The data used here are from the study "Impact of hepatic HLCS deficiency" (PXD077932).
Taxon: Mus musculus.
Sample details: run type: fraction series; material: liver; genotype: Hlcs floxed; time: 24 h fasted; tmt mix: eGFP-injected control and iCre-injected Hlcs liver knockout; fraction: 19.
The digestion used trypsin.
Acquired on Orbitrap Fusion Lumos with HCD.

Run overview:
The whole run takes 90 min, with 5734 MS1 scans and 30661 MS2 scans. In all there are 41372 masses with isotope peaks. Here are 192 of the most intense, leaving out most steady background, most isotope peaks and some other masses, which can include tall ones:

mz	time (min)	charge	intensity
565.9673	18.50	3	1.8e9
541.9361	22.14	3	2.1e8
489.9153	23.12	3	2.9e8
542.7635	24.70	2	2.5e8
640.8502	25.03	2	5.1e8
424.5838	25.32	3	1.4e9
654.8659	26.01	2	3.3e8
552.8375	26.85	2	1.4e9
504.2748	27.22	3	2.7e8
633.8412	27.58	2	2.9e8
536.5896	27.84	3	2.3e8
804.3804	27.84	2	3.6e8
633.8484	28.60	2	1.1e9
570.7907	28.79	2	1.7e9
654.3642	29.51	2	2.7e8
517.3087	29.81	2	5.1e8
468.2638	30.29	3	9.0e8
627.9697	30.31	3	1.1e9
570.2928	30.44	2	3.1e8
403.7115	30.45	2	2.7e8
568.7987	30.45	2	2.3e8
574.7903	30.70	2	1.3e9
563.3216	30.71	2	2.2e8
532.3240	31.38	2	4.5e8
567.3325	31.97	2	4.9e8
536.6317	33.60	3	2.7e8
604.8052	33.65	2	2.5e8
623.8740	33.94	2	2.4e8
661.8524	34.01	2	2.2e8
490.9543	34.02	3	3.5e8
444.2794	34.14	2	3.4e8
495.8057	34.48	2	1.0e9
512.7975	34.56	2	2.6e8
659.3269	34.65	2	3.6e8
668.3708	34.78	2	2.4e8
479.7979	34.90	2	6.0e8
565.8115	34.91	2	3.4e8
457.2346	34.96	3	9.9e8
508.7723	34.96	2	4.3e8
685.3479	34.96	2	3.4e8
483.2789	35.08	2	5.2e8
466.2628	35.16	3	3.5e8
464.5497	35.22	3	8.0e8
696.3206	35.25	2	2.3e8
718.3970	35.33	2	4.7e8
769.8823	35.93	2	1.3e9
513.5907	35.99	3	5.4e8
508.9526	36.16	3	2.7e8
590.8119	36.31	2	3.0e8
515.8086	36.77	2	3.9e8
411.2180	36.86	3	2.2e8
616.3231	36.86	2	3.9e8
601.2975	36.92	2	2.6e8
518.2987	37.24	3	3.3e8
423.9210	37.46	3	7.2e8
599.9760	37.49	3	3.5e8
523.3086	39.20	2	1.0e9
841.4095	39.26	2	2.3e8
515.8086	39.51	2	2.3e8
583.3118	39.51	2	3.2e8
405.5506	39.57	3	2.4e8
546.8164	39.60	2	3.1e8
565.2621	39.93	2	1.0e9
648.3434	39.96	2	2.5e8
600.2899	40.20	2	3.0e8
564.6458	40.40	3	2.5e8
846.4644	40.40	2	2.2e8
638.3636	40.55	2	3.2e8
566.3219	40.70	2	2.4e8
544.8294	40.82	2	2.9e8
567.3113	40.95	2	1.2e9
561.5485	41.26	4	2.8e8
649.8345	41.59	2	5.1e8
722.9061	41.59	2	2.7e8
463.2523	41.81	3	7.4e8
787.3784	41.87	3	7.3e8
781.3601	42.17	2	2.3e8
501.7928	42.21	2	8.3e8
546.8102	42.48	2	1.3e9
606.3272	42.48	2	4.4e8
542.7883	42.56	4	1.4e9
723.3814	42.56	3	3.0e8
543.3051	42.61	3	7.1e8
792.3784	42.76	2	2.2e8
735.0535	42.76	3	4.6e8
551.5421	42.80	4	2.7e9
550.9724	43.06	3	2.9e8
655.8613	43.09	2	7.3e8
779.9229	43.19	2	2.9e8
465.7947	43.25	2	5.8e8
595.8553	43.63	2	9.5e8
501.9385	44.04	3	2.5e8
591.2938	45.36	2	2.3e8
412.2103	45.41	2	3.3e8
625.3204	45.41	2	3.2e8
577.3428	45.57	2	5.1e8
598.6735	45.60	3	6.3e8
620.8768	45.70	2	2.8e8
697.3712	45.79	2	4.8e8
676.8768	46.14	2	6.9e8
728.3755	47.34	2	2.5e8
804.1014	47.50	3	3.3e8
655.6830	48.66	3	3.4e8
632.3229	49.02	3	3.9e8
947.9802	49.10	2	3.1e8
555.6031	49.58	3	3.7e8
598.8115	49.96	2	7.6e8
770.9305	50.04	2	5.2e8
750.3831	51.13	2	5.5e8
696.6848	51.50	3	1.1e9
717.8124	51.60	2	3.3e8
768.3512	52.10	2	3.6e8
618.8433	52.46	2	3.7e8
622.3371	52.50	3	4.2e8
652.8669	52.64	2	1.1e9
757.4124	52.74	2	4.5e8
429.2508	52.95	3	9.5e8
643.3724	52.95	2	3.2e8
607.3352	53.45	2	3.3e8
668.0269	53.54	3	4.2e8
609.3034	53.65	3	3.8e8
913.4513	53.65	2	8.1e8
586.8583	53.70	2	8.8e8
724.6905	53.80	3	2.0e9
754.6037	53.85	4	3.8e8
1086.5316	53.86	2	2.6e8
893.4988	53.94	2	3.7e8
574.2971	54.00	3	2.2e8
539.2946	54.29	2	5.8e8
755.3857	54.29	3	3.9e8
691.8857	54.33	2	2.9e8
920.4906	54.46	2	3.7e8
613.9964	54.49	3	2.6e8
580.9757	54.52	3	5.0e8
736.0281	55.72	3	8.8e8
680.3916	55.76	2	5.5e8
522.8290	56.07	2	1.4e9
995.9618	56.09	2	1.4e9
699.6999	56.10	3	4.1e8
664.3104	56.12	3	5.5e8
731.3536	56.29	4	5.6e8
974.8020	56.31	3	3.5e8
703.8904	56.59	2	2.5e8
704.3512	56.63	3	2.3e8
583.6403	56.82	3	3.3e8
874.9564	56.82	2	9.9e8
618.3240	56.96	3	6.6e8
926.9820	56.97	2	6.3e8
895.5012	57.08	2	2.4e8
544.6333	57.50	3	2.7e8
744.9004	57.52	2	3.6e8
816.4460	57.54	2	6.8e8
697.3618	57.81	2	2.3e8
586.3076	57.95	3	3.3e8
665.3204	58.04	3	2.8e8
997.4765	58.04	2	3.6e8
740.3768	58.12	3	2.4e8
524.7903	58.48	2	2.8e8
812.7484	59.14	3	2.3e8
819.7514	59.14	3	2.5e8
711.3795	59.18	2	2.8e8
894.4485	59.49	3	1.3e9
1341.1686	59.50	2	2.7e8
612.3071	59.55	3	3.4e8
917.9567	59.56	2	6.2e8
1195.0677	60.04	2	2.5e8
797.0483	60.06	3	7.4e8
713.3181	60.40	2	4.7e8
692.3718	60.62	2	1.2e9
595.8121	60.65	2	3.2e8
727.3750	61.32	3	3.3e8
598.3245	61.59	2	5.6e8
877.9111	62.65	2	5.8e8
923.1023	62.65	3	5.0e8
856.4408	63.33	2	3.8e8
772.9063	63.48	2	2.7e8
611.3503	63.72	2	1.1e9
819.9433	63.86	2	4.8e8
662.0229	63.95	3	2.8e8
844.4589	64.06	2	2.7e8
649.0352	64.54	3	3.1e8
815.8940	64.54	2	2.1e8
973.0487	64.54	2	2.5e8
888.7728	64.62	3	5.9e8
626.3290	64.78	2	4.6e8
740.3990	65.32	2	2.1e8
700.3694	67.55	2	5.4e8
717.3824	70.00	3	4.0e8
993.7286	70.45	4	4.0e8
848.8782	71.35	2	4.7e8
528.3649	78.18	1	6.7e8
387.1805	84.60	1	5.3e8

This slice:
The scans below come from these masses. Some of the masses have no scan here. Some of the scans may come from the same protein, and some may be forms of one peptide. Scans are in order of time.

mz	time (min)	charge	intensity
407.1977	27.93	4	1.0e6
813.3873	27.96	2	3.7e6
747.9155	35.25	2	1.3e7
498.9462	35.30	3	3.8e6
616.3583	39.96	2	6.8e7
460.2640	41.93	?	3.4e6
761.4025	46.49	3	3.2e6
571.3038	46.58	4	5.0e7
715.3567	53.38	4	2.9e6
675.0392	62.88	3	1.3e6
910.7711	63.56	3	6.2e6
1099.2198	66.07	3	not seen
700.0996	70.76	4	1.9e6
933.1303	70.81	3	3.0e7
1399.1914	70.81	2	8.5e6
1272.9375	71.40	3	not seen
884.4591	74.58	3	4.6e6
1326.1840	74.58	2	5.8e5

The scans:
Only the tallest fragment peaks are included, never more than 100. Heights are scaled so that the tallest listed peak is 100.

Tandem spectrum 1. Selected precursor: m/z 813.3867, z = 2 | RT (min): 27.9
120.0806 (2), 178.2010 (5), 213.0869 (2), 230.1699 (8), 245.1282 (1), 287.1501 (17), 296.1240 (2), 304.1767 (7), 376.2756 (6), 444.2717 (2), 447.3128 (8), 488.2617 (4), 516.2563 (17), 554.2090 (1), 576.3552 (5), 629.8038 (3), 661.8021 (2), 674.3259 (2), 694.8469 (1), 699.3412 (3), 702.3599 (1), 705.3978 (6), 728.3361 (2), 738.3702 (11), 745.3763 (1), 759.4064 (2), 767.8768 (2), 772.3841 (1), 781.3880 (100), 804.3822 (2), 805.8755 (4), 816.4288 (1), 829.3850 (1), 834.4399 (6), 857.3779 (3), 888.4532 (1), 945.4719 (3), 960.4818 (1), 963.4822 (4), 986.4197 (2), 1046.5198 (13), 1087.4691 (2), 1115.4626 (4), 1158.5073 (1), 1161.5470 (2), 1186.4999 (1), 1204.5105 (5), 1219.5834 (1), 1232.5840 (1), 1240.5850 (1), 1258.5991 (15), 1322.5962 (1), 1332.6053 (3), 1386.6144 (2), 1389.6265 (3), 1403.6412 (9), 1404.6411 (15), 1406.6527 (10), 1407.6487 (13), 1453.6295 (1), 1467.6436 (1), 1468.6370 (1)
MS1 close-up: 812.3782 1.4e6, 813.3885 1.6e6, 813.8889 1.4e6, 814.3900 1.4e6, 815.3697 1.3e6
Possible sequences:
1. FRPDM[+15.9949]EEEEAK[+229.1629] [very high]
Matched peaks: 120.0806: F immonium | 230.1699: intact tag | 287.1501: b(2)-NH3 | 304.1767: b(2) | 376.2756: y(1) | 447.3128: y(2) | 488.2617: a(4) | 516.2563: b(4) | 576.3552: y(3) | 629.8038: y(9)-CH4SO++ | 661.8021: y(9)++ | 705.3978: y(4) | 728.3361: b(6)-CH4SO | 781.3880: parent-CH4SO++ | 804.3822: parent-H2O++ | 816.4288: y(5)-H2O | 834.4399: y(5) | 857.3779: b(7)-CH4SO | 945.4719: y(6)-H2O | 963.4822: y(6) | 986.4197: b(8)-CH4SO | 1046.5198: y(7)-CH4SO | 1115.4626: b(9)-CH4SO | 1161.5470: y(8)-CH4SO | 1186.4999: b(10)-CH4SO | 1258.5991: y(9)-CH4SO | 1322.5962: y(9)

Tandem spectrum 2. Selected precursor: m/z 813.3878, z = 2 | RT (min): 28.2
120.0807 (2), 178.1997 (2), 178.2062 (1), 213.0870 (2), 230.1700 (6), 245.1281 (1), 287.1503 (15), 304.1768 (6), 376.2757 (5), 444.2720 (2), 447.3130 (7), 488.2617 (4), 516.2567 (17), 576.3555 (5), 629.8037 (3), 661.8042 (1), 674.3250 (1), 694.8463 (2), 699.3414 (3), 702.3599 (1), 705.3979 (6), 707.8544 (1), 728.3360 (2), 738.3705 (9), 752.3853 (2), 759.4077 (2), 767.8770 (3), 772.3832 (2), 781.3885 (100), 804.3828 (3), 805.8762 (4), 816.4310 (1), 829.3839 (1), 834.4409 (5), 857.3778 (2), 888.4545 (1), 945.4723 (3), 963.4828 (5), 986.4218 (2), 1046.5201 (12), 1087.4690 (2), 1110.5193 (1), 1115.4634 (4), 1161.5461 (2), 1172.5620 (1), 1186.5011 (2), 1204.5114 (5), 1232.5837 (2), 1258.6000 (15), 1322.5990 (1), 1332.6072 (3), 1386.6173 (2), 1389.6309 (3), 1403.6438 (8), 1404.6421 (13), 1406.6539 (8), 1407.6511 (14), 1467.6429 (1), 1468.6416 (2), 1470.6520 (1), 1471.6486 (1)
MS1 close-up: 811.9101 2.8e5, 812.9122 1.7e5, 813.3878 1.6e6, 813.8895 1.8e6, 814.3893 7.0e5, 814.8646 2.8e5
The same precursor as scan 1 and at about the same time. Recurring here: scan 1's y(1), y(2), y(3), y(4), y(5), y(6), y(9) and y(9)++.
Possible sequences:
1. FRPDM[+15.9949]EEEEAK[+229.1629] [very high]
Matched peaks: 120.0807: F immonium | 230.1700: intact tag | 287.1503: b(2)-NH3 | 304.1768: b(2) | 376.2757: y(1) | 447.3130: y(2) | 488.2617: a(4) | 516.2567: b(4) | 576.3555: y(3) | 629.8037: y(9)-CH4SO++ | 661.8042: y(9)++ | 705.3979: y(4) | 728.3360: b(6)-CH4SO | 781.3885: parent-CH4SO++ | 804.3828: parent-H2O++ | 816.4310: y(5)-H2O | 834.4409: y(5) | 857.3778: b(7)-CH4SO | 945.4723: y(6)-H2O | 963.4828: y(6) | 986.4218: b(8)-CH4SO | 1046.5201: y(7)-CH4SO | 1110.5193: y(7) | 1115.4634: b(9)-CH4SO | 1161.5461: y(8)-CH4SO | 1186.5011: b(10)-CH4SO | 1258.6000: y(9)-CH4SO | 1322.5990: y(9)

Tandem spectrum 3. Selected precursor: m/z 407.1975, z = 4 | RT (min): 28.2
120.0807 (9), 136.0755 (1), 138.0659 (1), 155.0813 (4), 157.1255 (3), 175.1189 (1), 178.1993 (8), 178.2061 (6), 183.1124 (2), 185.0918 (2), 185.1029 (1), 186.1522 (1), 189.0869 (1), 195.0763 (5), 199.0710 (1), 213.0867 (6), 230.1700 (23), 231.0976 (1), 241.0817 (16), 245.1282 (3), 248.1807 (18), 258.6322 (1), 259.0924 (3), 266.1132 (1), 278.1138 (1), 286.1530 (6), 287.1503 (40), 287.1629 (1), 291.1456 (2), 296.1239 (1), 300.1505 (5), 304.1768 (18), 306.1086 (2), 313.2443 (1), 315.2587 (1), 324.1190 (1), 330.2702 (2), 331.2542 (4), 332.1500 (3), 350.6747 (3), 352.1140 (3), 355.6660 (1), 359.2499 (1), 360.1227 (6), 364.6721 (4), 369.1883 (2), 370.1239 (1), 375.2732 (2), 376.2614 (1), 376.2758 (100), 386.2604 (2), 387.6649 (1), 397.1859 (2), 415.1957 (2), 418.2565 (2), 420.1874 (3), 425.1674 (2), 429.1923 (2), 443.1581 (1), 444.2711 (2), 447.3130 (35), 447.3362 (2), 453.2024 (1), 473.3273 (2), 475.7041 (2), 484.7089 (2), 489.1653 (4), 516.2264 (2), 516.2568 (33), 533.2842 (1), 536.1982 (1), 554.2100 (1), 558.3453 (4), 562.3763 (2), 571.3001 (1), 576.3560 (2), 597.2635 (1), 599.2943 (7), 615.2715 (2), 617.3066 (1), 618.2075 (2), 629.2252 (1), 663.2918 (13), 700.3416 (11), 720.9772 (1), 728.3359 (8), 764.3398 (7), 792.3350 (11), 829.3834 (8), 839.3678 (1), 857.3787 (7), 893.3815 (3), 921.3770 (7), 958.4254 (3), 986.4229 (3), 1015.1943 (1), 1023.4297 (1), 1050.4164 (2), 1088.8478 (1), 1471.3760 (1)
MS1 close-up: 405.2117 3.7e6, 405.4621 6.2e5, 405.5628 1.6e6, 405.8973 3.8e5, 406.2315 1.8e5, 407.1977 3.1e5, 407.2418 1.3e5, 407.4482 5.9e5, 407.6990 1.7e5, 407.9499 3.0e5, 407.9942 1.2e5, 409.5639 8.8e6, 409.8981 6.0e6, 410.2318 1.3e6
Same neutral mass as scan 2, in a different charge state and at about the same time. Shared peaks include scan 2's b(2), b(4), y(1), y(2) and y(3).
Possible sequences:
1. FRPDM[+15.9949]EEEEAK[+229.1629] [very high]
Matched peaks: 120.0807: F immonium | 185.0918: PD-CO internal | 213.0867: PD internal | 230.1700: intact tag | 231.0976: EE-CO internal | 241.0817: EE-H2O internal | 258.6322: b(4)++ | 259.0924: EE internal | 287.1503: b(2)-NH3 | 304.1768: b(2) | 332.1500: b(5)++ | 359.2499: y(1)-NH3 | 360.1227: PDM[+15.9949] internal | 369.1883: RPD internal | 376.2758: y(1) | 387.6649: b(6)-H2O++ | 447.3130: y(2) | 489.1653: PDM[+15.9949]E internal | 516.2264: RPDM[+15.9949] internal | 516.2568: b(4) | 558.3453: y(3)-H2O | 576.3560: y(3) | 599.2943: b(5)-CH4SO | 618.2075: PDM[+15.9949]EE internal | 663.2918: b(5) | 728.3359: b(6)-CH4SO | 764.3398: a(6) | 792.3350: b(6) | 857.3787: b(7)-CH4SO | 893.3815: a(7) | 921.3770: b(7) | 986.4229: b(8)-CH4SO | 1050.4164: b(8)

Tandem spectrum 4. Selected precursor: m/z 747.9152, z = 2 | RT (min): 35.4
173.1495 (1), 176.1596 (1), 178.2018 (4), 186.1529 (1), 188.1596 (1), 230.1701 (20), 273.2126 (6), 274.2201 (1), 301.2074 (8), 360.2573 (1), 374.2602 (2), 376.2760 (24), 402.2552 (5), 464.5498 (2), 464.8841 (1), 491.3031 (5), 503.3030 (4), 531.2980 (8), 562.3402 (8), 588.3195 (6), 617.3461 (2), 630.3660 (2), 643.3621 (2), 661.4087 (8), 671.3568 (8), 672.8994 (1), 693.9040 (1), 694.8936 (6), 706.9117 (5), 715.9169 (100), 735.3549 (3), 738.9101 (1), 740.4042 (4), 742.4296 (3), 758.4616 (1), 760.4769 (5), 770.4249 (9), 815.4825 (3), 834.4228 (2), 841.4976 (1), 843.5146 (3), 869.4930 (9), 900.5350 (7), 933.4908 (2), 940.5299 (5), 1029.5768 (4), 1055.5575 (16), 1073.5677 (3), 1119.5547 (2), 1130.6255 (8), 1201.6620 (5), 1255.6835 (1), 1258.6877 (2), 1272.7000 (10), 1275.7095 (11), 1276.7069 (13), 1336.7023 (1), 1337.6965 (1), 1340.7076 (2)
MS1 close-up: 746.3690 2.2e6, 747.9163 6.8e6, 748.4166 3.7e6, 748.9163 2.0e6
Possible sequences:
1. [+229.1629]-ATEGM[+15.9949]VVADK[+229.1629] [very high]
Matched peaks: 230.1701: intact tag | 273.2126: a(1) | 301.2074: b(1) | 374.2602: a(2) | 376.2760: y(1) | 402.2552: b(2) | 491.3031: y(2) | 503.3030: a(3) | 531.2980: b(3) | 562.3402: y(3) | 588.3195: b(4) | 661.4087: y(4) | 671.3568: b(5)-CH4SO | 715.9169: parent-CH4SO++ | 735.3549: b(5) | 738.9101: parent-H2O++ | 760.4769: y(5) | 770.4249: b(6)-CH4SO | 834.4228: b(6) | 843.5146: y(6)-CH4SO | 869.4930: b(7)-CH4SO | 900.5350: y(7)-CH4SO | 933.4908: b(7) | 940.5299: b(8)-CH4SO | 1029.5768: y(8)-CH4SO | 1055.5575: b(9)-CH4SO | 1119.5547: b(9) | 1130.6255: y(9)-CH4SO

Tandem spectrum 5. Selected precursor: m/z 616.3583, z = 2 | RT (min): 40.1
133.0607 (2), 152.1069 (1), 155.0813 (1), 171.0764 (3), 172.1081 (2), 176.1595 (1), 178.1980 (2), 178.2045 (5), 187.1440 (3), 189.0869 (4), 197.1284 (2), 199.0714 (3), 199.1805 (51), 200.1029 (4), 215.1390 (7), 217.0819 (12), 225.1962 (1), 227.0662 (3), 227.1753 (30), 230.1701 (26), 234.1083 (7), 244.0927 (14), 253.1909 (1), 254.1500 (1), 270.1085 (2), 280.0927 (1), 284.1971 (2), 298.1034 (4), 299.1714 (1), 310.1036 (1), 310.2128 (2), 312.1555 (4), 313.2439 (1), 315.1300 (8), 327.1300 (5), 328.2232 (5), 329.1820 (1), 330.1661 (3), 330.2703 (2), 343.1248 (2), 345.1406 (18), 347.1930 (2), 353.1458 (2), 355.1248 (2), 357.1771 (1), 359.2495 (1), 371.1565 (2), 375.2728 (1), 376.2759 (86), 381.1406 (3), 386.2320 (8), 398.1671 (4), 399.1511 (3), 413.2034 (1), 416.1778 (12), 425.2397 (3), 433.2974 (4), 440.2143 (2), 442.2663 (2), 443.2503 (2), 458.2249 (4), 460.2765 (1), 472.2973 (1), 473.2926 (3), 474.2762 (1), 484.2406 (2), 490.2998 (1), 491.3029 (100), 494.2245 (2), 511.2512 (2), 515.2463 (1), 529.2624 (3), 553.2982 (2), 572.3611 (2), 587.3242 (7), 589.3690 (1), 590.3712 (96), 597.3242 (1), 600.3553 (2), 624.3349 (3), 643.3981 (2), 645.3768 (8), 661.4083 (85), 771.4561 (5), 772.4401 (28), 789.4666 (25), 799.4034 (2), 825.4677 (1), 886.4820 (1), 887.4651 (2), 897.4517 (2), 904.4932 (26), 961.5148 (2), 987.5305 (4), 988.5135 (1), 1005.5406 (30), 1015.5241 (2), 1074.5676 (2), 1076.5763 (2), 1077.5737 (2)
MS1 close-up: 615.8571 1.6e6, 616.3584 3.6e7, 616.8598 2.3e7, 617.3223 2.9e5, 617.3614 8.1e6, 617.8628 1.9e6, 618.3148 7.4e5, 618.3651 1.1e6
Possible sequences:
1. LLTDQAVDK[+229.1629] [very high]
Matched peaks: 172.1081: QA-CO internal | 187.1440: LT-CO internal | 189.0869: TD-CO internal | 197.1284: LT-H2O internal | 199.0714: TD-H2O internal | 199.1805: a(2) | 200.1029: QA internal | 215.1390: LT internal | 217.0819: TD internal | 227.1753: b(2) | 230.1701: intact tag | 244.0927: DQ internal | 299.1714: QAV internal | 310.2128: b(3)-H2O | 312.1555: LTD-H2O internal | 315.1300: DQA internal | 327.1300: TDQ-H2O internal | 328.2232: b(3) | 330.1661: LTD internal | 345.1406: TDQ internal | 359.2495: y(1)-NH3 | 376.2759: y(1) | 386.2320: y(5)-H2O++ | 416.1778: TDQA internal | 425.2397: b(4)-H2O | 443.2503: b(4) | 458.2249: LTDQ internal | 473.2926: y(2)-H2O | 474.2762: y(2)-NH3 | 491.3029: y(2) | 553.2982: b(5)-H2O | 572.3611: y(3)-H2O | 590.3712: y(3) | 624.3349: b(6)-H2O | 643.3981: y(4)-H2O | 661.4083: y(4) | 771.4561: y(5)-H2O | 772.4401: y(5)-NH3 | 789.4666: y(5) | 886.4820: y(6)-H2O | 887.4651: y(6)-NH3 | 904.4932: y(6) | 987.5305: y(7)-H2O | 988.5135: y(7)-NH3 | 1005.5406: y(7)

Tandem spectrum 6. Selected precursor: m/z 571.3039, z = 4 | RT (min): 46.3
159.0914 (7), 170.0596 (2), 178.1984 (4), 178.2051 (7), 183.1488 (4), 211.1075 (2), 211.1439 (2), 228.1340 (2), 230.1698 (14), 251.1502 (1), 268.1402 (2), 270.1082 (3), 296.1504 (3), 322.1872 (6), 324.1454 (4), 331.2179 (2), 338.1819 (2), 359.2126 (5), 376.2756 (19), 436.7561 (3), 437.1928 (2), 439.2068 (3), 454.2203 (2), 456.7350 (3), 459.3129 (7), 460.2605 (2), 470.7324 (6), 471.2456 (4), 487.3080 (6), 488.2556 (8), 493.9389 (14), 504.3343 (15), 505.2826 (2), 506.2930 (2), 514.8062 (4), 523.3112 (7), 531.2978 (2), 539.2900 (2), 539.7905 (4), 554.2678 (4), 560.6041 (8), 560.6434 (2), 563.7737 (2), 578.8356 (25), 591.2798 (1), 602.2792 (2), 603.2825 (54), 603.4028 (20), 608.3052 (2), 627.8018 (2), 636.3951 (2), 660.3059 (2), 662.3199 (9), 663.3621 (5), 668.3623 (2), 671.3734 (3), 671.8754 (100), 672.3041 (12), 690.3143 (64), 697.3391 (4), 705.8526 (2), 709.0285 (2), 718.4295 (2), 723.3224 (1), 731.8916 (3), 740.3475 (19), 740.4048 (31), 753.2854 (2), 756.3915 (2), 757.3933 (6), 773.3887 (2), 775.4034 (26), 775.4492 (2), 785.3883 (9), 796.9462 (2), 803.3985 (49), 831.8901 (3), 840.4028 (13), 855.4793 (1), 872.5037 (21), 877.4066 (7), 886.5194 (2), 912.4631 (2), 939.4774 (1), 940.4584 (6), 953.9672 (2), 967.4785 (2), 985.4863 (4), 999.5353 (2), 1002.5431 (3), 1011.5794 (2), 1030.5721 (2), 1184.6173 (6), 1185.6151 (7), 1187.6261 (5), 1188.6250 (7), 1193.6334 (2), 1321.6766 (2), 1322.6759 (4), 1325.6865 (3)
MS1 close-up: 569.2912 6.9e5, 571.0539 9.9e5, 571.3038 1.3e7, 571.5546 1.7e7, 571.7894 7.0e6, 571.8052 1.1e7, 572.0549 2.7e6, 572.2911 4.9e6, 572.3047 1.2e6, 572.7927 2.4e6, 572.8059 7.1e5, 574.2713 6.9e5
Possible sequences:
1. [+229.1629]-EEDSLHWQRPGDVQK[+229.1629] [very high]
Matched peaks: 159.0914: W immonium | 228.1340: VQ internal | 230.1698: intact tag | 251.1502: LH internal | 270.1082: PGD internal | 296.1504: HW-CO internal | 324.1454: HW internal | 331.2179: a(1) | 338.1819: SLH internal | 359.2126: b(1) | 376.2756: y(1) | 436.7561: y(6)++ | 460.2605: a(2) | 470.7324: b(6)++ | 471.2456: WQR internal | 487.3080: y(2)-NH3 | 488.2556: b(2) | 493.9389: y(10)+++ | 504.3343: y(2) | 506.2930: y(7)-NH3++ | 514.8062: y(7)++ | 560.6041: b(12)+++ | 560.6434: y(12)+++ | 563.7737: b(7)++ | 578.8356: y(8)++ | 603.2825: b(3) | 603.4028: y(3) | 608.3052: HWQR internal | 627.8018: b(8)++ | 662.3199: a(4) | 663.3621: y(9)-NH3++ | 671.8754: y(9)++ | 672.3041: b(4)-H2O | 690.3143: b(4) | 697.3391: b(9)-NH3++ | 705.8526: b(9)++ | 718.4295: y(4) | 731.8916: y(10)-NH3++ | 740.4048: y(10)++ | 775.4034: a(5) | 775.4492: y(5) | 785.3883: b(5)-H2O | 796.9462: y(11)++ | 803.3985: b(5) | 831.8901: b(12)-NH3++ | 840.4028: b(12)++ | 855.4793: y(6)-NH3 | 872.5037: y(6) | 912.4631: a(6) | 940.4584: b(6) | 953.9672: b(14)++ | 1011.5794: y(7)-NH3

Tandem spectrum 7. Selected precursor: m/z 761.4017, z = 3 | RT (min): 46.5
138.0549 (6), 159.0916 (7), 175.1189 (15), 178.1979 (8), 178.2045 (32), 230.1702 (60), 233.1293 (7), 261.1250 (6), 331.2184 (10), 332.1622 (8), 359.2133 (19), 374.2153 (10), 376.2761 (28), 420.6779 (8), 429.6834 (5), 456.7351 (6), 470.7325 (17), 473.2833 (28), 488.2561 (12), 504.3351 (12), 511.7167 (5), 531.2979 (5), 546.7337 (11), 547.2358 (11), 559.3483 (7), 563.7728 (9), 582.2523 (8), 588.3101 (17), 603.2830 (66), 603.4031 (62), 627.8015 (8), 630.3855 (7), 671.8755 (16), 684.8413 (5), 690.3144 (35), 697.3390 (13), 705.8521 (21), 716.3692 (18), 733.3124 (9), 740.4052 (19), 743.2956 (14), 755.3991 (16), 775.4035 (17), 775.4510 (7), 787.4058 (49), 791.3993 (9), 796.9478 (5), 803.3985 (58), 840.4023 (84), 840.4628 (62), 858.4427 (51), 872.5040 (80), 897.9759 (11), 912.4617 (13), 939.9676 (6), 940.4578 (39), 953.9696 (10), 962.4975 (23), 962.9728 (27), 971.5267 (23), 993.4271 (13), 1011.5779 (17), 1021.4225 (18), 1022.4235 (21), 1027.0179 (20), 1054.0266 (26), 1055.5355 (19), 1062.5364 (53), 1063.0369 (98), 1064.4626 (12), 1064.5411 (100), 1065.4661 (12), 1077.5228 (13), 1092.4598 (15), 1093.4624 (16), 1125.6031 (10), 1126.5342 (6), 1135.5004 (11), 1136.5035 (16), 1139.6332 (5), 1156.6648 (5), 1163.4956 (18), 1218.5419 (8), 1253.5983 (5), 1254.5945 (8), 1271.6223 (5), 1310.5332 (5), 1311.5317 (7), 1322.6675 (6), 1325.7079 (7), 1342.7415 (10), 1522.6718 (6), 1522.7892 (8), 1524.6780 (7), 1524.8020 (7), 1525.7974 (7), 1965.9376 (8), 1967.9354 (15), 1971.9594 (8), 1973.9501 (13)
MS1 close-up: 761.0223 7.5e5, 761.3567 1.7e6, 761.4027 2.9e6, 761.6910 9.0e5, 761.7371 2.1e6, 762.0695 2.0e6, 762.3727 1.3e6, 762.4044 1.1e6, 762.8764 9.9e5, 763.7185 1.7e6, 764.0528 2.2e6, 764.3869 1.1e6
The same neutral mass as scan 6, in a different charge state and at about the same time. The peaks in common include scan 6's y(1), y(2), y(3), y(5), y(6), y(9)++, y(10)++ and y(11)++.
Possible sequences:
1. [+229.1629]-EEDSLHWQRPGDVQK[+229.1629] [very high]
Matched peaks: 159.0916: W immonium | 230.1702: intact tag | 331.2184: a(1) | 359.2133: b(1) | 376.2761: y(1) | 470.7325: b(6)++ | 488.2561: b(2) | 504.3351: y(2) | 563.7728: b(7)++ | 603.2830: b(3) | 603.4031: y(3) | 627.8015: b(8)++ | 671.8755: y(9)++ | 690.3144: b(4) | 697.3390: b(9)-NH3++ | 705.8521: b(9)++ | 740.4052: y(10)++ | 755.3991: parent-H2O+++ | 775.4035: a(5) | 775.4510: y(5) | 796.9478: y(11)++ | 803.3985: b(5) | 840.4023: b(12)++ | 840.4628: y(12)++ | 872.5040: y(6) | 897.9759: y(13)++ | 912.4617: a(6) | 940.4578: b(6) | 953.9696: b(14)++ | 962.4975: y(14)++ | 1011.5779: y(7)-NH3 | 1126.5342: b(7) | 1139.6332: y(8)-NH3 | 1156.6648: y(8) | 1254.5945: b(8) | 1325.7079: y(9)-NH3 | 1342.7415: y(9)

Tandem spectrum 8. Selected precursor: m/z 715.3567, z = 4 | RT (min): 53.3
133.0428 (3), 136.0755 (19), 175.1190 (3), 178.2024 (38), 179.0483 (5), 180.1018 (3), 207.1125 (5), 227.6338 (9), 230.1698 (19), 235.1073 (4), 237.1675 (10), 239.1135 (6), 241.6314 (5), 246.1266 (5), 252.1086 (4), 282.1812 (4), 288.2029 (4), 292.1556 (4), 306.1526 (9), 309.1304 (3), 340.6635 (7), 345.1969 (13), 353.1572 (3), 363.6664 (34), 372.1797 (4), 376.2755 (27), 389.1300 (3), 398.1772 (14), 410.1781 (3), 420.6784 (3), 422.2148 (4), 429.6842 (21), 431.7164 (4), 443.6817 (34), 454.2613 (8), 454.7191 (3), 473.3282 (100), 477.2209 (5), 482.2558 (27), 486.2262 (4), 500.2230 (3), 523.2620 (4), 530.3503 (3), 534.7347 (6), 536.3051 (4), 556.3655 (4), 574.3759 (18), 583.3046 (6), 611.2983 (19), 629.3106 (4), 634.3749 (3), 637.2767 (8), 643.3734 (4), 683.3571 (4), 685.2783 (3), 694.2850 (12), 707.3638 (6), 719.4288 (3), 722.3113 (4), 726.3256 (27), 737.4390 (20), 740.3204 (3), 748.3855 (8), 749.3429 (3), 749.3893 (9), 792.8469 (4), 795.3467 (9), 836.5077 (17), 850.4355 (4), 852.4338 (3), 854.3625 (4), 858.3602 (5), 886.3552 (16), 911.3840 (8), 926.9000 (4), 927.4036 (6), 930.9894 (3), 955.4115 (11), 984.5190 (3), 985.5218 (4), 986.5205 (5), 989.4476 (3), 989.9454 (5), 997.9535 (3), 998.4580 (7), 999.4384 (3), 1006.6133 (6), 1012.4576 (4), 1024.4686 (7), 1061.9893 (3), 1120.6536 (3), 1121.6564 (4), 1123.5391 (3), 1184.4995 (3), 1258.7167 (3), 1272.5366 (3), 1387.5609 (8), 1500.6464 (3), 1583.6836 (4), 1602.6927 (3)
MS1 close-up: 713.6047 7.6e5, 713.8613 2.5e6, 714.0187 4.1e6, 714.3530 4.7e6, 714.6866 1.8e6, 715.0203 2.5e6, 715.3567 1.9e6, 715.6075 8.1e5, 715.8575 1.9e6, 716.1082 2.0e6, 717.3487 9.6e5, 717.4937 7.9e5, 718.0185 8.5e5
Possible sequences:
1. [+229.1629]-DHEN[+0.9840]C[+57.0215]ISGEDITHNGIVYTPK[+229.1629] [very high]
Matched peaks: 133.0428: C(cam) immonium | 136.0755: Y immonium | 230.1698: intact tag | 237.1675: y(2)++ | 239.1135: TH internal | 241.6314: b(2)++ | 252.1086: HN internal | 306.1526: b(3)++ | 309.1304: HNG internal | 345.1969: b(1) | 353.1572: THN internal | 363.6664: b(4)++ | 376.2755: y(1) | 389.1300: SGED internal | 410.1781: THNG internal | 422.2148: HNGI internal | 443.6817: b(5)++ | 454.2613: a(2) | 473.3282: y(2) | 482.2558: b(2) | 500.2230: b(6)++ | 534.7347: b(7)-H2O++ | 556.3655: y(3)-H2O | 574.3759: y(3) | 583.3046: a(3) | 611.2983: b(3) | 629.3106: y(20)++++ | 637.2767: b(15)+++ | 685.2783: b(10)-H2O++ | 694.2850: b(10)++ | 719.4288: y(4)-H2O | 726.3256: b(4) | 737.4390: y(4) | 836.5077: y(5) | 858.3602: a(5) | 886.3552: b(5) | 926.9000: b(14)++ | 927.4036: b(14)++ isotope | 955.4115: b(15)++ | 999.4384: b(6) | 1006.6133: y(7) | 1120.6536: y(8) | 1121.6564: y(8) isotope | 1272.5366: b(9) | 1387.5609: b(10) | 1500.6464: b(11) | 1583.6836: b(12)-H2O

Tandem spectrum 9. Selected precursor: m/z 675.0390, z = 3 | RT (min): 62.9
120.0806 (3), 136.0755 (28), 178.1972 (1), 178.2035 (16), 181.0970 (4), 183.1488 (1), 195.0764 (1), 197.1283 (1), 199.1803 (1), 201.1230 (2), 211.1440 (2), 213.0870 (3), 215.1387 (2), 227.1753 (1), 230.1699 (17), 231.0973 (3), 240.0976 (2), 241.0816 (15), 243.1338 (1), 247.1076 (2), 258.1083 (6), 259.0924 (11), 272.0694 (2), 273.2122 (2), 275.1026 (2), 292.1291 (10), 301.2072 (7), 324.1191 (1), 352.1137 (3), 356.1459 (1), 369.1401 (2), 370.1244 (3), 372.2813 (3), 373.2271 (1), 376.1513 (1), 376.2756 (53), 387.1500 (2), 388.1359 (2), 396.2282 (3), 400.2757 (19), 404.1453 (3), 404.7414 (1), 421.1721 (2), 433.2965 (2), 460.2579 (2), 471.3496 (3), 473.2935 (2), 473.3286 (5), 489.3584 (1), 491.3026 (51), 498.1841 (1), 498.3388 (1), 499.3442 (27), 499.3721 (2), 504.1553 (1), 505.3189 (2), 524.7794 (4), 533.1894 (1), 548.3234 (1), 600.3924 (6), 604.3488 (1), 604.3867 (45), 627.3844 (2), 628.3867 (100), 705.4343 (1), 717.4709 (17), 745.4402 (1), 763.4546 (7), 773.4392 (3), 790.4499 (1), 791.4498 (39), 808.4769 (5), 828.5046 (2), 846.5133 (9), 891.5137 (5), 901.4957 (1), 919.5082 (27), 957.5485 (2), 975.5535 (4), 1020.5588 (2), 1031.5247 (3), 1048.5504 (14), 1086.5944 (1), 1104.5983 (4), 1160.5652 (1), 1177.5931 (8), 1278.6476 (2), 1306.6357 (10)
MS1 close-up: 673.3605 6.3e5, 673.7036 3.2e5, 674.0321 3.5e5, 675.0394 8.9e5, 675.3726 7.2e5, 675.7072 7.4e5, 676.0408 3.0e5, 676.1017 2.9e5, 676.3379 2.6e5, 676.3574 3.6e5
Possible sequences:
1. [+229.1629]-AVVEYQEEELLDK[+229.1629] [very high]
Matched peaks: 136.0755: Y immonium | 199.1803: LL-CO internal | 215.1387: EL-CO internal | 227.1753: LL internal | 230.1699: intact tag | 231.0973: EE-CO internal | 240.0976: QE-H2O internal | 241.0816: EE-H2O internal | 243.1338: EL internal | 258.1083: QE internal | 259.0924: EE internal | 273.2122: a(1) | 292.1291: YQ internal | 301.2072: b(1) | 369.1401: QEE-H2O internal | 370.1244: EEE-H2O internal | 372.2813: a(2) | 376.2756: y(1) | 387.1500: QEE internal | 388.1359: EEE internal | 400.2757: b(2) | 421.1721: EYQ internal | 471.3496: a(3) | 473.2935: y(2)-H2O | 491.3026: y(2) | 499.3442: b(3) | 600.3924: a(4) | 604.3867: y(3) | 628.3867: b(4) | 717.4709: y(4) | 763.4546: a(5) | 773.4392: b(5)-H2O | 791.4498: b(5) | 828.5046: y(5)-H2O | 846.5133: y(5) | 891.5137: a(6) | 901.4957: b(6)-H2O | 919.5082: b(6) | 957.5485: y(6)-H2O | 975.5535: y(6) | 1020.5588: a(7) | 1031.5247: b(7)-NH3 | 1048.5504: b(7) | 1086.5944: y(7)-H2O | 1104.5983: y(7) | 1160.5652: b(8)-NH3 | 1177.5931: b(8) | 1278.6476: a(9) | 1306.6357: b(9)

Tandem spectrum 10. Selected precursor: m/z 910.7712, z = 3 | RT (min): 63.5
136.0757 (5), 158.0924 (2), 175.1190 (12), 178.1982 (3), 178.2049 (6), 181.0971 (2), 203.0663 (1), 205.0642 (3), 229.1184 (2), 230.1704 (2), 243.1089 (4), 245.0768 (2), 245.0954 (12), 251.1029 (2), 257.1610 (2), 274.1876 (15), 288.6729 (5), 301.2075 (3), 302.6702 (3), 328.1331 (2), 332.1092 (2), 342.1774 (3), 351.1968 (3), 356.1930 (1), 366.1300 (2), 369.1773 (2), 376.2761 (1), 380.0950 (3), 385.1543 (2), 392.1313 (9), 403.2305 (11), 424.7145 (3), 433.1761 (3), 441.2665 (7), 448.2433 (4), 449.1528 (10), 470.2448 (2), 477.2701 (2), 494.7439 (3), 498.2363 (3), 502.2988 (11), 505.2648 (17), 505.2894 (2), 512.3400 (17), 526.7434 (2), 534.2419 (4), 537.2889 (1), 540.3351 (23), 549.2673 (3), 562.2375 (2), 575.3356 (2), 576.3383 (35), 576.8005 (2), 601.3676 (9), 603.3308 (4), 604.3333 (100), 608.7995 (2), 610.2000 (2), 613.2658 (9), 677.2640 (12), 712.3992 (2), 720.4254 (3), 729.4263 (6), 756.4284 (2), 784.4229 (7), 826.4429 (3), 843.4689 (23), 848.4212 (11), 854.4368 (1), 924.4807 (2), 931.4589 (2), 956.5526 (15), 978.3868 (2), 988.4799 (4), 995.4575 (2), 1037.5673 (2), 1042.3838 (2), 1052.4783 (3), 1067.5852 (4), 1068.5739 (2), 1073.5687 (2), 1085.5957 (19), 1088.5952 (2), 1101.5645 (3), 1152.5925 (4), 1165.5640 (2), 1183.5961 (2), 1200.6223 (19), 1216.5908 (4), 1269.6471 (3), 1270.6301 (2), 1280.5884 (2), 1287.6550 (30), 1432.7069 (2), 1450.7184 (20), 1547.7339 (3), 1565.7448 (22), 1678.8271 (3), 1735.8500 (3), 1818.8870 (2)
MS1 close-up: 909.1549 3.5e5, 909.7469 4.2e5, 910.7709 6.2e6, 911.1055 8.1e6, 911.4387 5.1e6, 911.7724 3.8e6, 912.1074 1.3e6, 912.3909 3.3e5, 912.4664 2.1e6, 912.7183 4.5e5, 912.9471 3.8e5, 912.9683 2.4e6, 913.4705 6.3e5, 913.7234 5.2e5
Possible sequences:
1. [+229.1629]-AM[+15.9949]GVPM[+31.9898]MGLDYSDEINQVVEVR [low]
2. [+229.1629]-AM[+15.9949]GVPMM[+31.9898]GLDYSDEINQVVEVR [low]
The site of the modification is ambiguous.
Matched peaks (best match): 136.0757: Y immonium | 158.0924: y(1)-NH3 | 175.1190: y(1) | 203.0663: SD internal | 205.0642: M[+15.9949]G internal | 229.1184: LD internal | 230.1704: intact tag | 243.1089: NQ internal | 245.0768: DE internal | 251.1029: YS internal | 257.1610: y(2)-NH3 | 274.1876: y(2) | 301.2075: b(1) | 332.1092: SDE internal | 342.1774: NQV internal | 356.1930: INQ internal | 366.1300: DYS internal | 392.1313: PM[+31.9898]M internal | 403.2305: y(3) | 441.2665: b(3)-CH4SO | 448.2433: b(2) | 449.1528: PM[+31.9898]MG internal | 477.2701: a(3) | 502.2988: y(4) | 505.2648: b(3) | 540.3351: b(4)-CH4SO | 562.2375: PM[+31.9898]MGL internal | 576.3383: a(4) | 601.3676: y(5) | 604.3333: b(4) | 677.2640: PM[+31.9898]MGLD internal | 712.3992: y(6)-NH3 | 729.4263: y(6) | 826.4429: y(7)-NH3 | 843.4689: y(7) | 931.4589: b(7)-CH4SO | 956.5526: y(8) | 988.4799: b(8)-CH4SO | 995.4575: b(7) | 1052.4783: b(8) | 1067.5852: y(9)-H2O | 1068.5739: y(9)-NH3 | 1085.5957: y(9) | 1101.5645: b(9)-CH4SO | 1165.5640: b(9) | 1183.5961: y(10)-NH3 | 1200.6223: y(10) | 1216.5908: b(10)-CH4SO | 1269.6471: y(11)-H2O | 1270.6301: y(11)-NH3 | 1280.5884: b(10) | 1287.6550: y(11) | 1432.7069: y(12)-H2O | 1450.7184: y(12) | 1547.7339: y(13)-H2O | 1565.7448: y(13) | 1678.8271: y(14) | 1735.8500: y(15)

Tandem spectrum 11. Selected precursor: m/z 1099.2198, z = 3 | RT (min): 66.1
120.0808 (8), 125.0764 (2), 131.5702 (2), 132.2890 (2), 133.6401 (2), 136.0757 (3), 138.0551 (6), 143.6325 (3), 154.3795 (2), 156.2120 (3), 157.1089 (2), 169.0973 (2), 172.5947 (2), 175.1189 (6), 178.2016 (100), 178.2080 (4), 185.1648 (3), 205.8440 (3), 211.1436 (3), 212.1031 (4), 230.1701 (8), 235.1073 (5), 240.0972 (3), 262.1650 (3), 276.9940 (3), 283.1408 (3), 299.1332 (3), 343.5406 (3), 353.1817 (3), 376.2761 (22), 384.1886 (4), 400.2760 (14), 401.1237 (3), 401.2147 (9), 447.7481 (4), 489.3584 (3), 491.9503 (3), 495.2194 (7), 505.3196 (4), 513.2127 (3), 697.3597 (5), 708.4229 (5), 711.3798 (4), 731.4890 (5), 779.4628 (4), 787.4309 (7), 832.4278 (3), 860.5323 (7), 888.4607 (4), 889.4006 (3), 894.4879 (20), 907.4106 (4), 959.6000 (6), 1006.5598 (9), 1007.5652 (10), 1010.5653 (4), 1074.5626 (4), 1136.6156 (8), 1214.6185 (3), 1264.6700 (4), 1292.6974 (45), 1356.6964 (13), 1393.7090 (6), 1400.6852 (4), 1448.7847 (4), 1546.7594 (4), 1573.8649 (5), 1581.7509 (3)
Possible sequences:
1. [+229.1629]-VAPPNADLEQEFQDGVPNASVIM[+15.9949]QVPER [high]
Matched peaks: 120.0808: F immonium | 157.1089: y(1)-H2O | 175.1189: y(1) | 230.1701: intact tag | 283.1408: PNA internal | 384.1886: y(3)-NH3 | 400.2760: b(2) | 401.2147: y(3) | 495.2194: PPNAD internal | 708.4229: b(5) | 711.3798: y(6)-CH4SO | 779.4628: b(6) | 888.4607: y(7) | 894.4879: b(7) | 1007.5652: b(8) | 1010.5653: y(9)-CH4SO | 1074.5626: y(9) | 1136.6156: b(9) | 1264.6700: b(10) | 1292.6974: y(12)-CH4SO | 1356.6964: y(12) | 1393.7090: b(11) | 1448.7847: y(14)-CH4SO

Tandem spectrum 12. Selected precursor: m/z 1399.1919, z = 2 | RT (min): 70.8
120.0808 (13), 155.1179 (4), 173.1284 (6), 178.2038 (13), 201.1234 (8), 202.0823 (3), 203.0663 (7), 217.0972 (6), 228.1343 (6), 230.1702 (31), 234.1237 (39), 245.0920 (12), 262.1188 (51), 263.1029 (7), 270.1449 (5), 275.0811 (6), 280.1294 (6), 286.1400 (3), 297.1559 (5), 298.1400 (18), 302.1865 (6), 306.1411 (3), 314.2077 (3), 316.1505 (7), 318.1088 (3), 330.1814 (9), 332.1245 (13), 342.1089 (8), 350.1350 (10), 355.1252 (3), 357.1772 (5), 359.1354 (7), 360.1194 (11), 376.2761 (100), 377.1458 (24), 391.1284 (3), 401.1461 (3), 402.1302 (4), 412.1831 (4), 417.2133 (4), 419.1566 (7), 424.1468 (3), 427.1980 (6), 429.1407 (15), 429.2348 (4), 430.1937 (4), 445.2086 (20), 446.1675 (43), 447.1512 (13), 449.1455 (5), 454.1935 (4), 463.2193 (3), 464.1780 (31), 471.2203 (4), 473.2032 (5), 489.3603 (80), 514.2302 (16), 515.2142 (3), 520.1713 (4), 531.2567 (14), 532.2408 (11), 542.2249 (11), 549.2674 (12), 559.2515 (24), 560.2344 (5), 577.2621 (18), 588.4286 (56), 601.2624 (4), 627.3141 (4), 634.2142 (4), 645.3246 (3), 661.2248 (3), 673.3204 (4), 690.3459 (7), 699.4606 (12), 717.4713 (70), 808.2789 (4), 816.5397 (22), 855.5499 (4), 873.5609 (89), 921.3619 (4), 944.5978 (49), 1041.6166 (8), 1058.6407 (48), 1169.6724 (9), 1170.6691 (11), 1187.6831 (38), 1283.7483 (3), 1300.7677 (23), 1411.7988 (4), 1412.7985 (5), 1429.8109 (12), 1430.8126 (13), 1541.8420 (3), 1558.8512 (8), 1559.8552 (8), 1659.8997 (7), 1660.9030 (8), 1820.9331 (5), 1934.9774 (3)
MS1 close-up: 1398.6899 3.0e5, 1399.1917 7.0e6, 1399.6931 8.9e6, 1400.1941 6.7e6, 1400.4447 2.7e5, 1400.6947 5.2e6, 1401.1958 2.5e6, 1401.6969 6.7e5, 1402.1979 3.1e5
Possible sequences:
1. NFDSLISSNC[+57.0215]TEELENAGVEVLK[+229.1629] [very high]
Matched peaks: 120.0808: F immonium | 173.1284: SL-CO internal | 201.1234: SL internal | 202.0823: SN internal | 203.0663: DS internal | 228.1343: AGV internal | 230.1702: intact tag | 234.1237: a(2) | 245.0920: b(2)-NH3 | 262.1188: b(2) | 263.1029: FD internal | 275.0811: NC[+57.0215] internal | 286.1400: GVE internal | 298.1400: DSL-H2O internal | 314.2077: SLI internal | 316.1505: DSL internal | 332.1245: FDS-H2O internal | 350.1350: FDS internal | 357.1772: LEN internal | 359.1354: b(3)-H2O | 360.1194: b(3)-NH3 | 376.2761: y(1) | 377.1458: b(3) | 391.1284: C[+57.0215]TE internal | 429.2348: DSLI internal | 446.1675: b(4)-H2O | 447.1512: b(4)-NH3 | 449.1455: SSNC[+57.0215] internal | 463.2193: FDSL internal | 464.1780: b(4) | 489.3603: y(2) | 520.1713: C[+57.0215]TEE internal | 549.2674: a(5) | 559.2515: b(5)-H2O | 560.2344: b(5)-NH3 | 577.2621: b(5) | 588.4286: y(3) | 673.3204: b(6)-NH3 | 690.3459: b(6) | 699.4606: y(4)-H2O | 717.4713: y(4) | 816.5397: y(5) | 855.5499: y(6)-H2O | 873.5609: y(6) | 944.5978: y(7) | 1041.6166: y(8)-NH3 | 1058.6407: y(8) | 1169.6724: y(9)-H2O | 1170.6691: y(9)-H2O isotope | 1187.6831: y(9) | 1283.7483: y(10)-NH3 | 1300.7677: y(10) | 1411.7988: y(11)-H2O | 1412.7985: y(11)-H2O isotope | 1429.8109: y(11) | 1430.8126: y(11) isotope | 1558.8512: y(12) | 1559.8552: y(12) isotope | 1659.8997: y(13) | 1660.9030: y(13) isotope

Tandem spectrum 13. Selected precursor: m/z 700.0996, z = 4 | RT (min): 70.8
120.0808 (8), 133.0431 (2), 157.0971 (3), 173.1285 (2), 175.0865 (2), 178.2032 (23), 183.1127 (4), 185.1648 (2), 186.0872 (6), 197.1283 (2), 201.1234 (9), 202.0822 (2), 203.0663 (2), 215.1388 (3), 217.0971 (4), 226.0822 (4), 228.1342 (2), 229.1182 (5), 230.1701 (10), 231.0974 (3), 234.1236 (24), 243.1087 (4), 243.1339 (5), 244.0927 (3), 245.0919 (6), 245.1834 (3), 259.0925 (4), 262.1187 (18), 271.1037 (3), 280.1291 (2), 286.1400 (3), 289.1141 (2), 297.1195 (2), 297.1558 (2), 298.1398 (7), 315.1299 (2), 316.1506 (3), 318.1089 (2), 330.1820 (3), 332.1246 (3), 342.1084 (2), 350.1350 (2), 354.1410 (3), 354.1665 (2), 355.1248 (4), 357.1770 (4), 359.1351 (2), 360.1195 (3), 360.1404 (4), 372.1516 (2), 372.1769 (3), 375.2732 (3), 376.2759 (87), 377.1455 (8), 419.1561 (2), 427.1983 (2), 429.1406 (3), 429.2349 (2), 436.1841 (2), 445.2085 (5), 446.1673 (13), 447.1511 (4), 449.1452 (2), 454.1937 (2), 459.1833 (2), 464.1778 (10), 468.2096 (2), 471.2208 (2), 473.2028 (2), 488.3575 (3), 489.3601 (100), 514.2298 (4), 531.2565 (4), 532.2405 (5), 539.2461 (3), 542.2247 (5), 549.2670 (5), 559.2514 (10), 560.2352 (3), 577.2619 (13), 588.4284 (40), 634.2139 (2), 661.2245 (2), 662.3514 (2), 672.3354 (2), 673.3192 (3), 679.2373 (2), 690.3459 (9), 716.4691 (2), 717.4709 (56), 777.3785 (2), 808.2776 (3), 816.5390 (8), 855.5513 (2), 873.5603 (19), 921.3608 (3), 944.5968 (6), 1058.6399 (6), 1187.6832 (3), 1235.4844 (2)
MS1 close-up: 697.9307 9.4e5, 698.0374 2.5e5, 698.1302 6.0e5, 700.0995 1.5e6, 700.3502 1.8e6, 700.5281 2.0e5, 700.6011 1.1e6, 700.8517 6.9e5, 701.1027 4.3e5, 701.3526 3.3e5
Same neutral mass as scan 12, in a different charge state and at about the same time. Shared peaks include scan 12's y(2), y(3), y(4), y(5), y(6), y(7), y(8) and y(9).
Possible sequences:
1. NFDSLISSNC[+57.0215]TEELENAGVEVLK[+229.1629] [very high]
Matched peaks: 120.0808: F immonium | 133.0431: C(cam) immonium | 157.0971: GV internal | 173.1285: SL-CO internal | 183.1127: SL-H2O internal | 186.0872: NA internal | 201.1234: SL internal | 202.0822: SN internal | 203.0663: DS internal | 215.1388: EL-CO internal | 226.0822: EN-H2O internal | 228.1342: AGV internal | 229.1182: VE internal | 230.1701: intact tag | 231.0974: TE internal | 234.1236: a(2) | 243.1087: NAG internal | 243.1339: EL internal | 244.0927: EN internal | 245.0919: b(2)-NH3 | 245.1834: y(2)++ | 259.0925: EE internal | 262.1187: b(2) | 271.1037: SSN-H2O internal | 286.1400: GVE internal | 289.1141: SSN internal | 297.1195: ENA-H2O internal | 298.1398: DSL-H2O internal | 315.1299: ENA internal | 316.1506: DSL internal | 332.1246: FDS-H2O internal | 350.1350: FDS internal | 354.1665: EEL-H2O internal | 357.1770: LEN internal | 359.1351: b(3)-H2O | 360.1195: b(3)-NH3 | 360.1404: TEE internal | 372.1516: ENAG internal | 372.1769: EEL internal | 376.2759: y(1) | 377.1455: b(3) | 429.2349: DSLI internal | 436.1841: a(4) | 446.1673: b(4)-H2O | 447.1511: b(4)-NH3 | 449.1452: SSNC[+57.0215] internal | 464.1778: b(4) | 489.3601: y(2) | 549.2670: a(5) | 559.2514: b(5)-H2O | 560.2352: b(5)-NH3 | 577.2619: b(5) | 588.4284: y(3) | 662.3514: a(6) | 672.3354: b(6)-H2O | 673.3192: b(6)-NH3 | 690.3459: b(6) | 717.4709: y(4) | 777.3785: b(7) | 816.5390: y(5) | 855.5513: y(6)-H2O | 873.5603: y(6) | 944.5968: y(7) | 1058.6399: y(8) | 1187.6832: y(9)

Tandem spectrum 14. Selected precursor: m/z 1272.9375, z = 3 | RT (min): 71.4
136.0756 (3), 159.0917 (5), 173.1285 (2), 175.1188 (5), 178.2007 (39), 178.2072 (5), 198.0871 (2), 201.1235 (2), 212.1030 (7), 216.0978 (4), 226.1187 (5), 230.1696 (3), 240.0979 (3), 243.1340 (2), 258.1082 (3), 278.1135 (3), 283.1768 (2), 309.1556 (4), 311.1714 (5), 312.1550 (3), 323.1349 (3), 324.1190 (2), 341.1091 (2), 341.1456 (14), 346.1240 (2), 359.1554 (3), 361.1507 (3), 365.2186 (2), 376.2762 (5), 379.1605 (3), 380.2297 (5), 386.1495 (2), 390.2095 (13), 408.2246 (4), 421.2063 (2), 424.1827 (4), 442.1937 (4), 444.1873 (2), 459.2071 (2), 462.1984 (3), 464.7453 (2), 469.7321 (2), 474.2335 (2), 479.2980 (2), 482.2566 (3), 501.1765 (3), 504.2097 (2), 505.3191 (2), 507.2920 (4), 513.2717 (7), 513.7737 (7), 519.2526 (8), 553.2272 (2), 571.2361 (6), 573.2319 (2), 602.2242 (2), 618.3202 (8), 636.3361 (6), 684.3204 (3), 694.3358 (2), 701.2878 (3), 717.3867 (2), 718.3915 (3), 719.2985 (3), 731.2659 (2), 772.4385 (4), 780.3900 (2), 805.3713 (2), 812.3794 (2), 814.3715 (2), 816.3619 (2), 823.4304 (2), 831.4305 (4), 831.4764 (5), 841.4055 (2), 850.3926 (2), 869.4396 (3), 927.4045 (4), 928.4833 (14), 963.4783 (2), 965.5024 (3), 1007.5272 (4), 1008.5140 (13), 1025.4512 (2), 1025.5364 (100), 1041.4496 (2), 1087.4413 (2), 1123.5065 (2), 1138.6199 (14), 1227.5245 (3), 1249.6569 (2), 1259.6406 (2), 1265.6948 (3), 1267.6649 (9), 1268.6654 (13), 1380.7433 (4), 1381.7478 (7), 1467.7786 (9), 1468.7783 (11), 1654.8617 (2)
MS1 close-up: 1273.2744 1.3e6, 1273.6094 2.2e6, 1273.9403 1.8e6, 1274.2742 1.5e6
Possible sequences:
1. EQTYNTLLC[+57.0215]PQDTELQDNWSLELPPNVVEGSAR [very high]
Matched peaks: 136.0756: Y immonium | 159.0917: W immonium | 173.1285: SL-CO internal | 175.1188: y(1) | 198.0871: NT-H2O internal | 201.1235: SL internal | 212.1030: PN internal | 216.0978: NT internal | 226.1187: PQ internal | 240.0979: b(2)-H2O | 243.1340: EL internal | 258.1082: b(2) | 278.1135: YN internal | 309.1556: PPN internal | 311.1714: PNV internal | 341.1456: b(3)-H2O | 346.1240: DTE internal | 359.1554: b(3) | 361.1507: TYN-H2O internal | 379.1605: TYN internal | 386.1495: C[+57.0215]PQ internal | 390.2095: y(4) | 408.2246: PPNV internal | 442.1937: PQDT internal | 459.2071: DTEL internal | 464.7453: y(9)++ | 501.1765: C[+57.0215]PQD internal | 504.2097: b(4)-H2O | 507.2920: PPNVV internal | 513.2717: y(10)++ | 513.7737: y(10)++ isotope | 519.2526: y(5) | 571.2361: PQDTE internal | 618.3202: y(6) | 636.3361: PPNVVE internal | 684.3204: PQDTEL internal | 717.3867: y(7) | 719.2985: b(6)-H2O | 831.4305: y(8) | 850.3926: b(7) | 928.4833: y(9) | 963.4783: b(8) | 1007.5272: y(10)-H2O | 1008.5140: y(10)-NH3 | 1025.5364: y(10) | 1123.5065: b(9) | 1138.6199: y(11) | 1249.6569: y(12)-H2O | 1267.6649: y(12) | 1268.6654: y(12) isotope | 1380.7433: y(13) | 1467.7786: y(14) | 1468.7783: y(14) isotope

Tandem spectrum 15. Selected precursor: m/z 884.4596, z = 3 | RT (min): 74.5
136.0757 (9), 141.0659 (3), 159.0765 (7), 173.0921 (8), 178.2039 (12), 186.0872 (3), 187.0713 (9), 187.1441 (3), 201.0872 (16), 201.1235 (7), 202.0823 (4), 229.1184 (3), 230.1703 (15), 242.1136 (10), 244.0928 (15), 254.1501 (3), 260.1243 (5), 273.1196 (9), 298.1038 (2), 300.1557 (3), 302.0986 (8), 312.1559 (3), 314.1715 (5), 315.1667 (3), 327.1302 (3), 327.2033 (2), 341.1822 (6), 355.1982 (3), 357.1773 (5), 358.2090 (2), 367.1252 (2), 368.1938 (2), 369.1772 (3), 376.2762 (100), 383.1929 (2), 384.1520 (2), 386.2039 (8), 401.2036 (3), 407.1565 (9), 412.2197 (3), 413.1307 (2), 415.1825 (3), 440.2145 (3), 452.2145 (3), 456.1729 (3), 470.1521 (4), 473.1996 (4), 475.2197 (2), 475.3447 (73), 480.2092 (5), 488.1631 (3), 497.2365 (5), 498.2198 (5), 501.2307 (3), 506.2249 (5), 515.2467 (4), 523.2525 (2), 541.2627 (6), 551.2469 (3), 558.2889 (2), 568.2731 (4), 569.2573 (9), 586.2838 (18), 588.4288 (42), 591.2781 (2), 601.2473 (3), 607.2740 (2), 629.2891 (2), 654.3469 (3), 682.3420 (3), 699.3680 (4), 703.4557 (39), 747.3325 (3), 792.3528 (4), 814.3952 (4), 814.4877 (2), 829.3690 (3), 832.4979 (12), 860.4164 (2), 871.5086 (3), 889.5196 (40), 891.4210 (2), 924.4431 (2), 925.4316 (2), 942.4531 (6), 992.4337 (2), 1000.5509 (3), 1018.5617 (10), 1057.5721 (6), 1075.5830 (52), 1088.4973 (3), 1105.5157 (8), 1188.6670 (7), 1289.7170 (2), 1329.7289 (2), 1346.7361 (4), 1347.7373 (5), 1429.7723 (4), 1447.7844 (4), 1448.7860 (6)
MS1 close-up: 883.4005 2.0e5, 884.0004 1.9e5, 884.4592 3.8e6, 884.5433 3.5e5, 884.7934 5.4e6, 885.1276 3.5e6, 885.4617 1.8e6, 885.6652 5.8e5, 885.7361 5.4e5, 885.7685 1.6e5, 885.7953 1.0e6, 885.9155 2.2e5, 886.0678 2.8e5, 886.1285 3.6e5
Possible sequences:
1. AEISNAIDQYVTGTIGEGEDLVK[+229.1629] [very high]
Matched peaks: 136.0757: Y immonium | 141.0659: TG-H2O internal | 159.0765: TG internal | 173.0921: a(2) | 186.0872: NA internal | 187.0713: GE internal | 201.0872: b(2) | 201.1235: IS internal | 202.0823: SN internal | 229.1184: ID internal | 230.1703: intact tag | 242.1136: TGT-H2O internal | 244.0928: DQ internal | 260.1243: TGT internal | 273.1196: SNA internal | 300.1557: AID internal | 302.0986: GED internal | 314.1715: b(3) | 315.1667: ISN internal | 357.1773: IDQ internal | 376.2762: y(1) | 383.1929: b(4)-H2O | 386.2039: ISNA internal | 401.2036: b(4) | 407.1565: DQY internal | 415.1825: GEDL internal | 475.3447: y(2) | 497.2365: b(5)-H2O | 498.2198: b(5)-NH3 | 506.2249: DQYV internal | 515.2467: b(5) | 558.2889: a(6) | 568.2731: b(6)-H2O | 569.2573: b(6)-NH3 | 586.2838: b(6) | 588.4288: y(3) | 682.3420: b(7)-NH3 | 699.3680: b(7) | 703.4557: y(4) | 814.3952: b(8) | 814.4877: y(5)-H2O | 832.4979: y(5) | 871.5086: y(6)-H2O | 889.5196: y(6) | 924.4431: b(9)-H2O | 925.4316: b(9)-NH3 | 942.4531: b(9) | 1000.5509: y(7)-H2O | 1018.5617: y(7) | 1057.5721: y(8)-H2O | 1075.5830: y(8) | 1088.4973: b(10)-NH3 | 1105.5157: b(10) | 1188.6670: y(9) | 1289.7170: y(10) | 1346.7361: y(11) | 1347.7373: y(11) isotope | 1429.7723: y(12)-H2O | 1447.7844: y(12) | 1448.7860: y(12) isotope

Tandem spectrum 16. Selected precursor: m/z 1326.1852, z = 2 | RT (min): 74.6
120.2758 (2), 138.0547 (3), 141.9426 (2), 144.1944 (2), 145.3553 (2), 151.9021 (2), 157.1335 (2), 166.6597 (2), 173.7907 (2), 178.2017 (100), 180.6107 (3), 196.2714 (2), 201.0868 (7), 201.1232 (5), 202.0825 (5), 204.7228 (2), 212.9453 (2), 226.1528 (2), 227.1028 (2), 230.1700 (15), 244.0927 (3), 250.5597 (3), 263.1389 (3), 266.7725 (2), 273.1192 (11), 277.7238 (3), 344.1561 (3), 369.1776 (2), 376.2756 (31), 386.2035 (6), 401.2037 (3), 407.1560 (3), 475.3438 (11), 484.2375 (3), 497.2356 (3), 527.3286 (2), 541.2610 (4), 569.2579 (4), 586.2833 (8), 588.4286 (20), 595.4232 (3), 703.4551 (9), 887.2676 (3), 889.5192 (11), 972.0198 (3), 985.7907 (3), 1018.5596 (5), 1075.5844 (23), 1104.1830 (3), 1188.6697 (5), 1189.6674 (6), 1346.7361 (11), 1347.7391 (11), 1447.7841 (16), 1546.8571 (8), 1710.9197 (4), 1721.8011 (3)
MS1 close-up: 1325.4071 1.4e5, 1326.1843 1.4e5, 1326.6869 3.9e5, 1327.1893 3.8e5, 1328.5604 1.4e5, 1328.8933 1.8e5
The same neutral mass as scan 15, in a different charge state and at about the same time. Recurring here: that scan's y(3), y(4), y(6), y(7), y(8), y(9), y(11) and y(12).
Possible sequences:
1. AEISNAIDQYVTGTIGEGEDLVK[+229.1629] [very high]
Matched peaks: 201.0868: b(2) | 201.1232: IS internal | 202.0825: SN internal | 230.1700: intact tag | 244.0927: DQ internal | 263.1389: YV internal | 273.1192: SNA internal | 376.2756: y(1) | 386.2035: ISNA internal | 401.2037: b(4) | 407.1560: DQY internal | 475.3438: y(2) | 497.2356: b(5)-H2O | 569.2579: b(6)-NH3 | 586.2833: b(6) | 588.4286: y(3) | 703.4551: y(4) | 889.5192: y(6) | 1018.5596: y(7) | 1075.5844: y(8) | 1188.6697: y(9) | 1189.6674: y(9) isotope | 1346.7361: y(11) | 1347.7391: y(11) isotope | 1447.7841: y(12) | 1546.8571: y(13)

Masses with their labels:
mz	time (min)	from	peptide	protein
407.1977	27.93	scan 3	FRPDM[+15.9949]EEEEAK[+229.1629]	Psmb7
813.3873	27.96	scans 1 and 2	FRPDM[+15.9949]EEEEAK[+229.1629]	Psmb7
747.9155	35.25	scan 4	[+229.1629]-ATEGM[+15.9949]VVADK[+229.1629]	Psmb7
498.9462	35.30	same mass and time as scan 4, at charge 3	[+229.1629]-ATEGM[+15.9949]VVADK[+229.1629]	Psmb7
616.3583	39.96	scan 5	LLTDQAVDK[+229.1629]	Pzp
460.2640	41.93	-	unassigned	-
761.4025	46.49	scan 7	[+229.1629]-EEDSLHWQRPGDVQK[+229.1629]	Pzp
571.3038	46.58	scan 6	[+229.1629]-EEDSLHWQRPGDVQK[+229.1629]	Pzp
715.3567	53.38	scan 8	[+229.1629]-DHEN[+0.9840]C[+57.0215]ISGEDITHNGIVYTPK[+229.1629]	Pzp
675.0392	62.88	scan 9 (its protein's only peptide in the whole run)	[+229.1629]-AVVEYQEEELLDK[+229.1629]	Ccz1 (rests on one peptide)
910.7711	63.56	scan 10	[+229.1629]-AM[+15.9949]GVPM[+31.9898]MGLDYSDEINQVVEVR (site uncertain)	Pzp
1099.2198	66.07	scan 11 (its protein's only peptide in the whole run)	[+229.1629]-VAPPNADLEQEFQDGVPNASVIM[+15.9949]QVPER	Mff (rests on one peptide)
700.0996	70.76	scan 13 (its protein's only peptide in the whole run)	NFDSLISSNC[+57.0215]TEELENAGVEVLK[+229.1629]	Gsr (rests on one peptide)
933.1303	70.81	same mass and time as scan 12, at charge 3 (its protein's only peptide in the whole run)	NFDSLISSNC[+57.0215]TEELENAGVEVLK[+229.1629]	Gsr (rests on one peptide)
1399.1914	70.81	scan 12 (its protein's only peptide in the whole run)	NFDSLISSNC[+57.0215]TEELENAGVEVLK[+229.1629]	Gsr (rests on one peptide)
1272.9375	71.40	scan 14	EQTYNTLLC[+57.0215]PQDTELQDNWSLELPPNVVEGSAR	Pzp
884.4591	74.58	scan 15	AEISNAIDQYVTGTIGEGEDLVK[+229.1629]	Atic
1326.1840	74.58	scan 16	AEISNAIDQYVTGTIGEGEDLVK[+229.1629]	Atic

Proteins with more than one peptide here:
- Scans 1, 2, 3 and 4: 2 peptides of Proteasome subunit beta type-7 (Psmb7, P70195). These scans cover residues 63-72 and 185-195 of its 277 residues.
- Scans 5, 6, 7, 8, 10 and 14: 5 peptides of Pregnancy zone protein (Pzp, Q61838). These scans cover residues 73-81, 638-658, 719-740, 925-957 and 1189-1203 of its 1495 residues.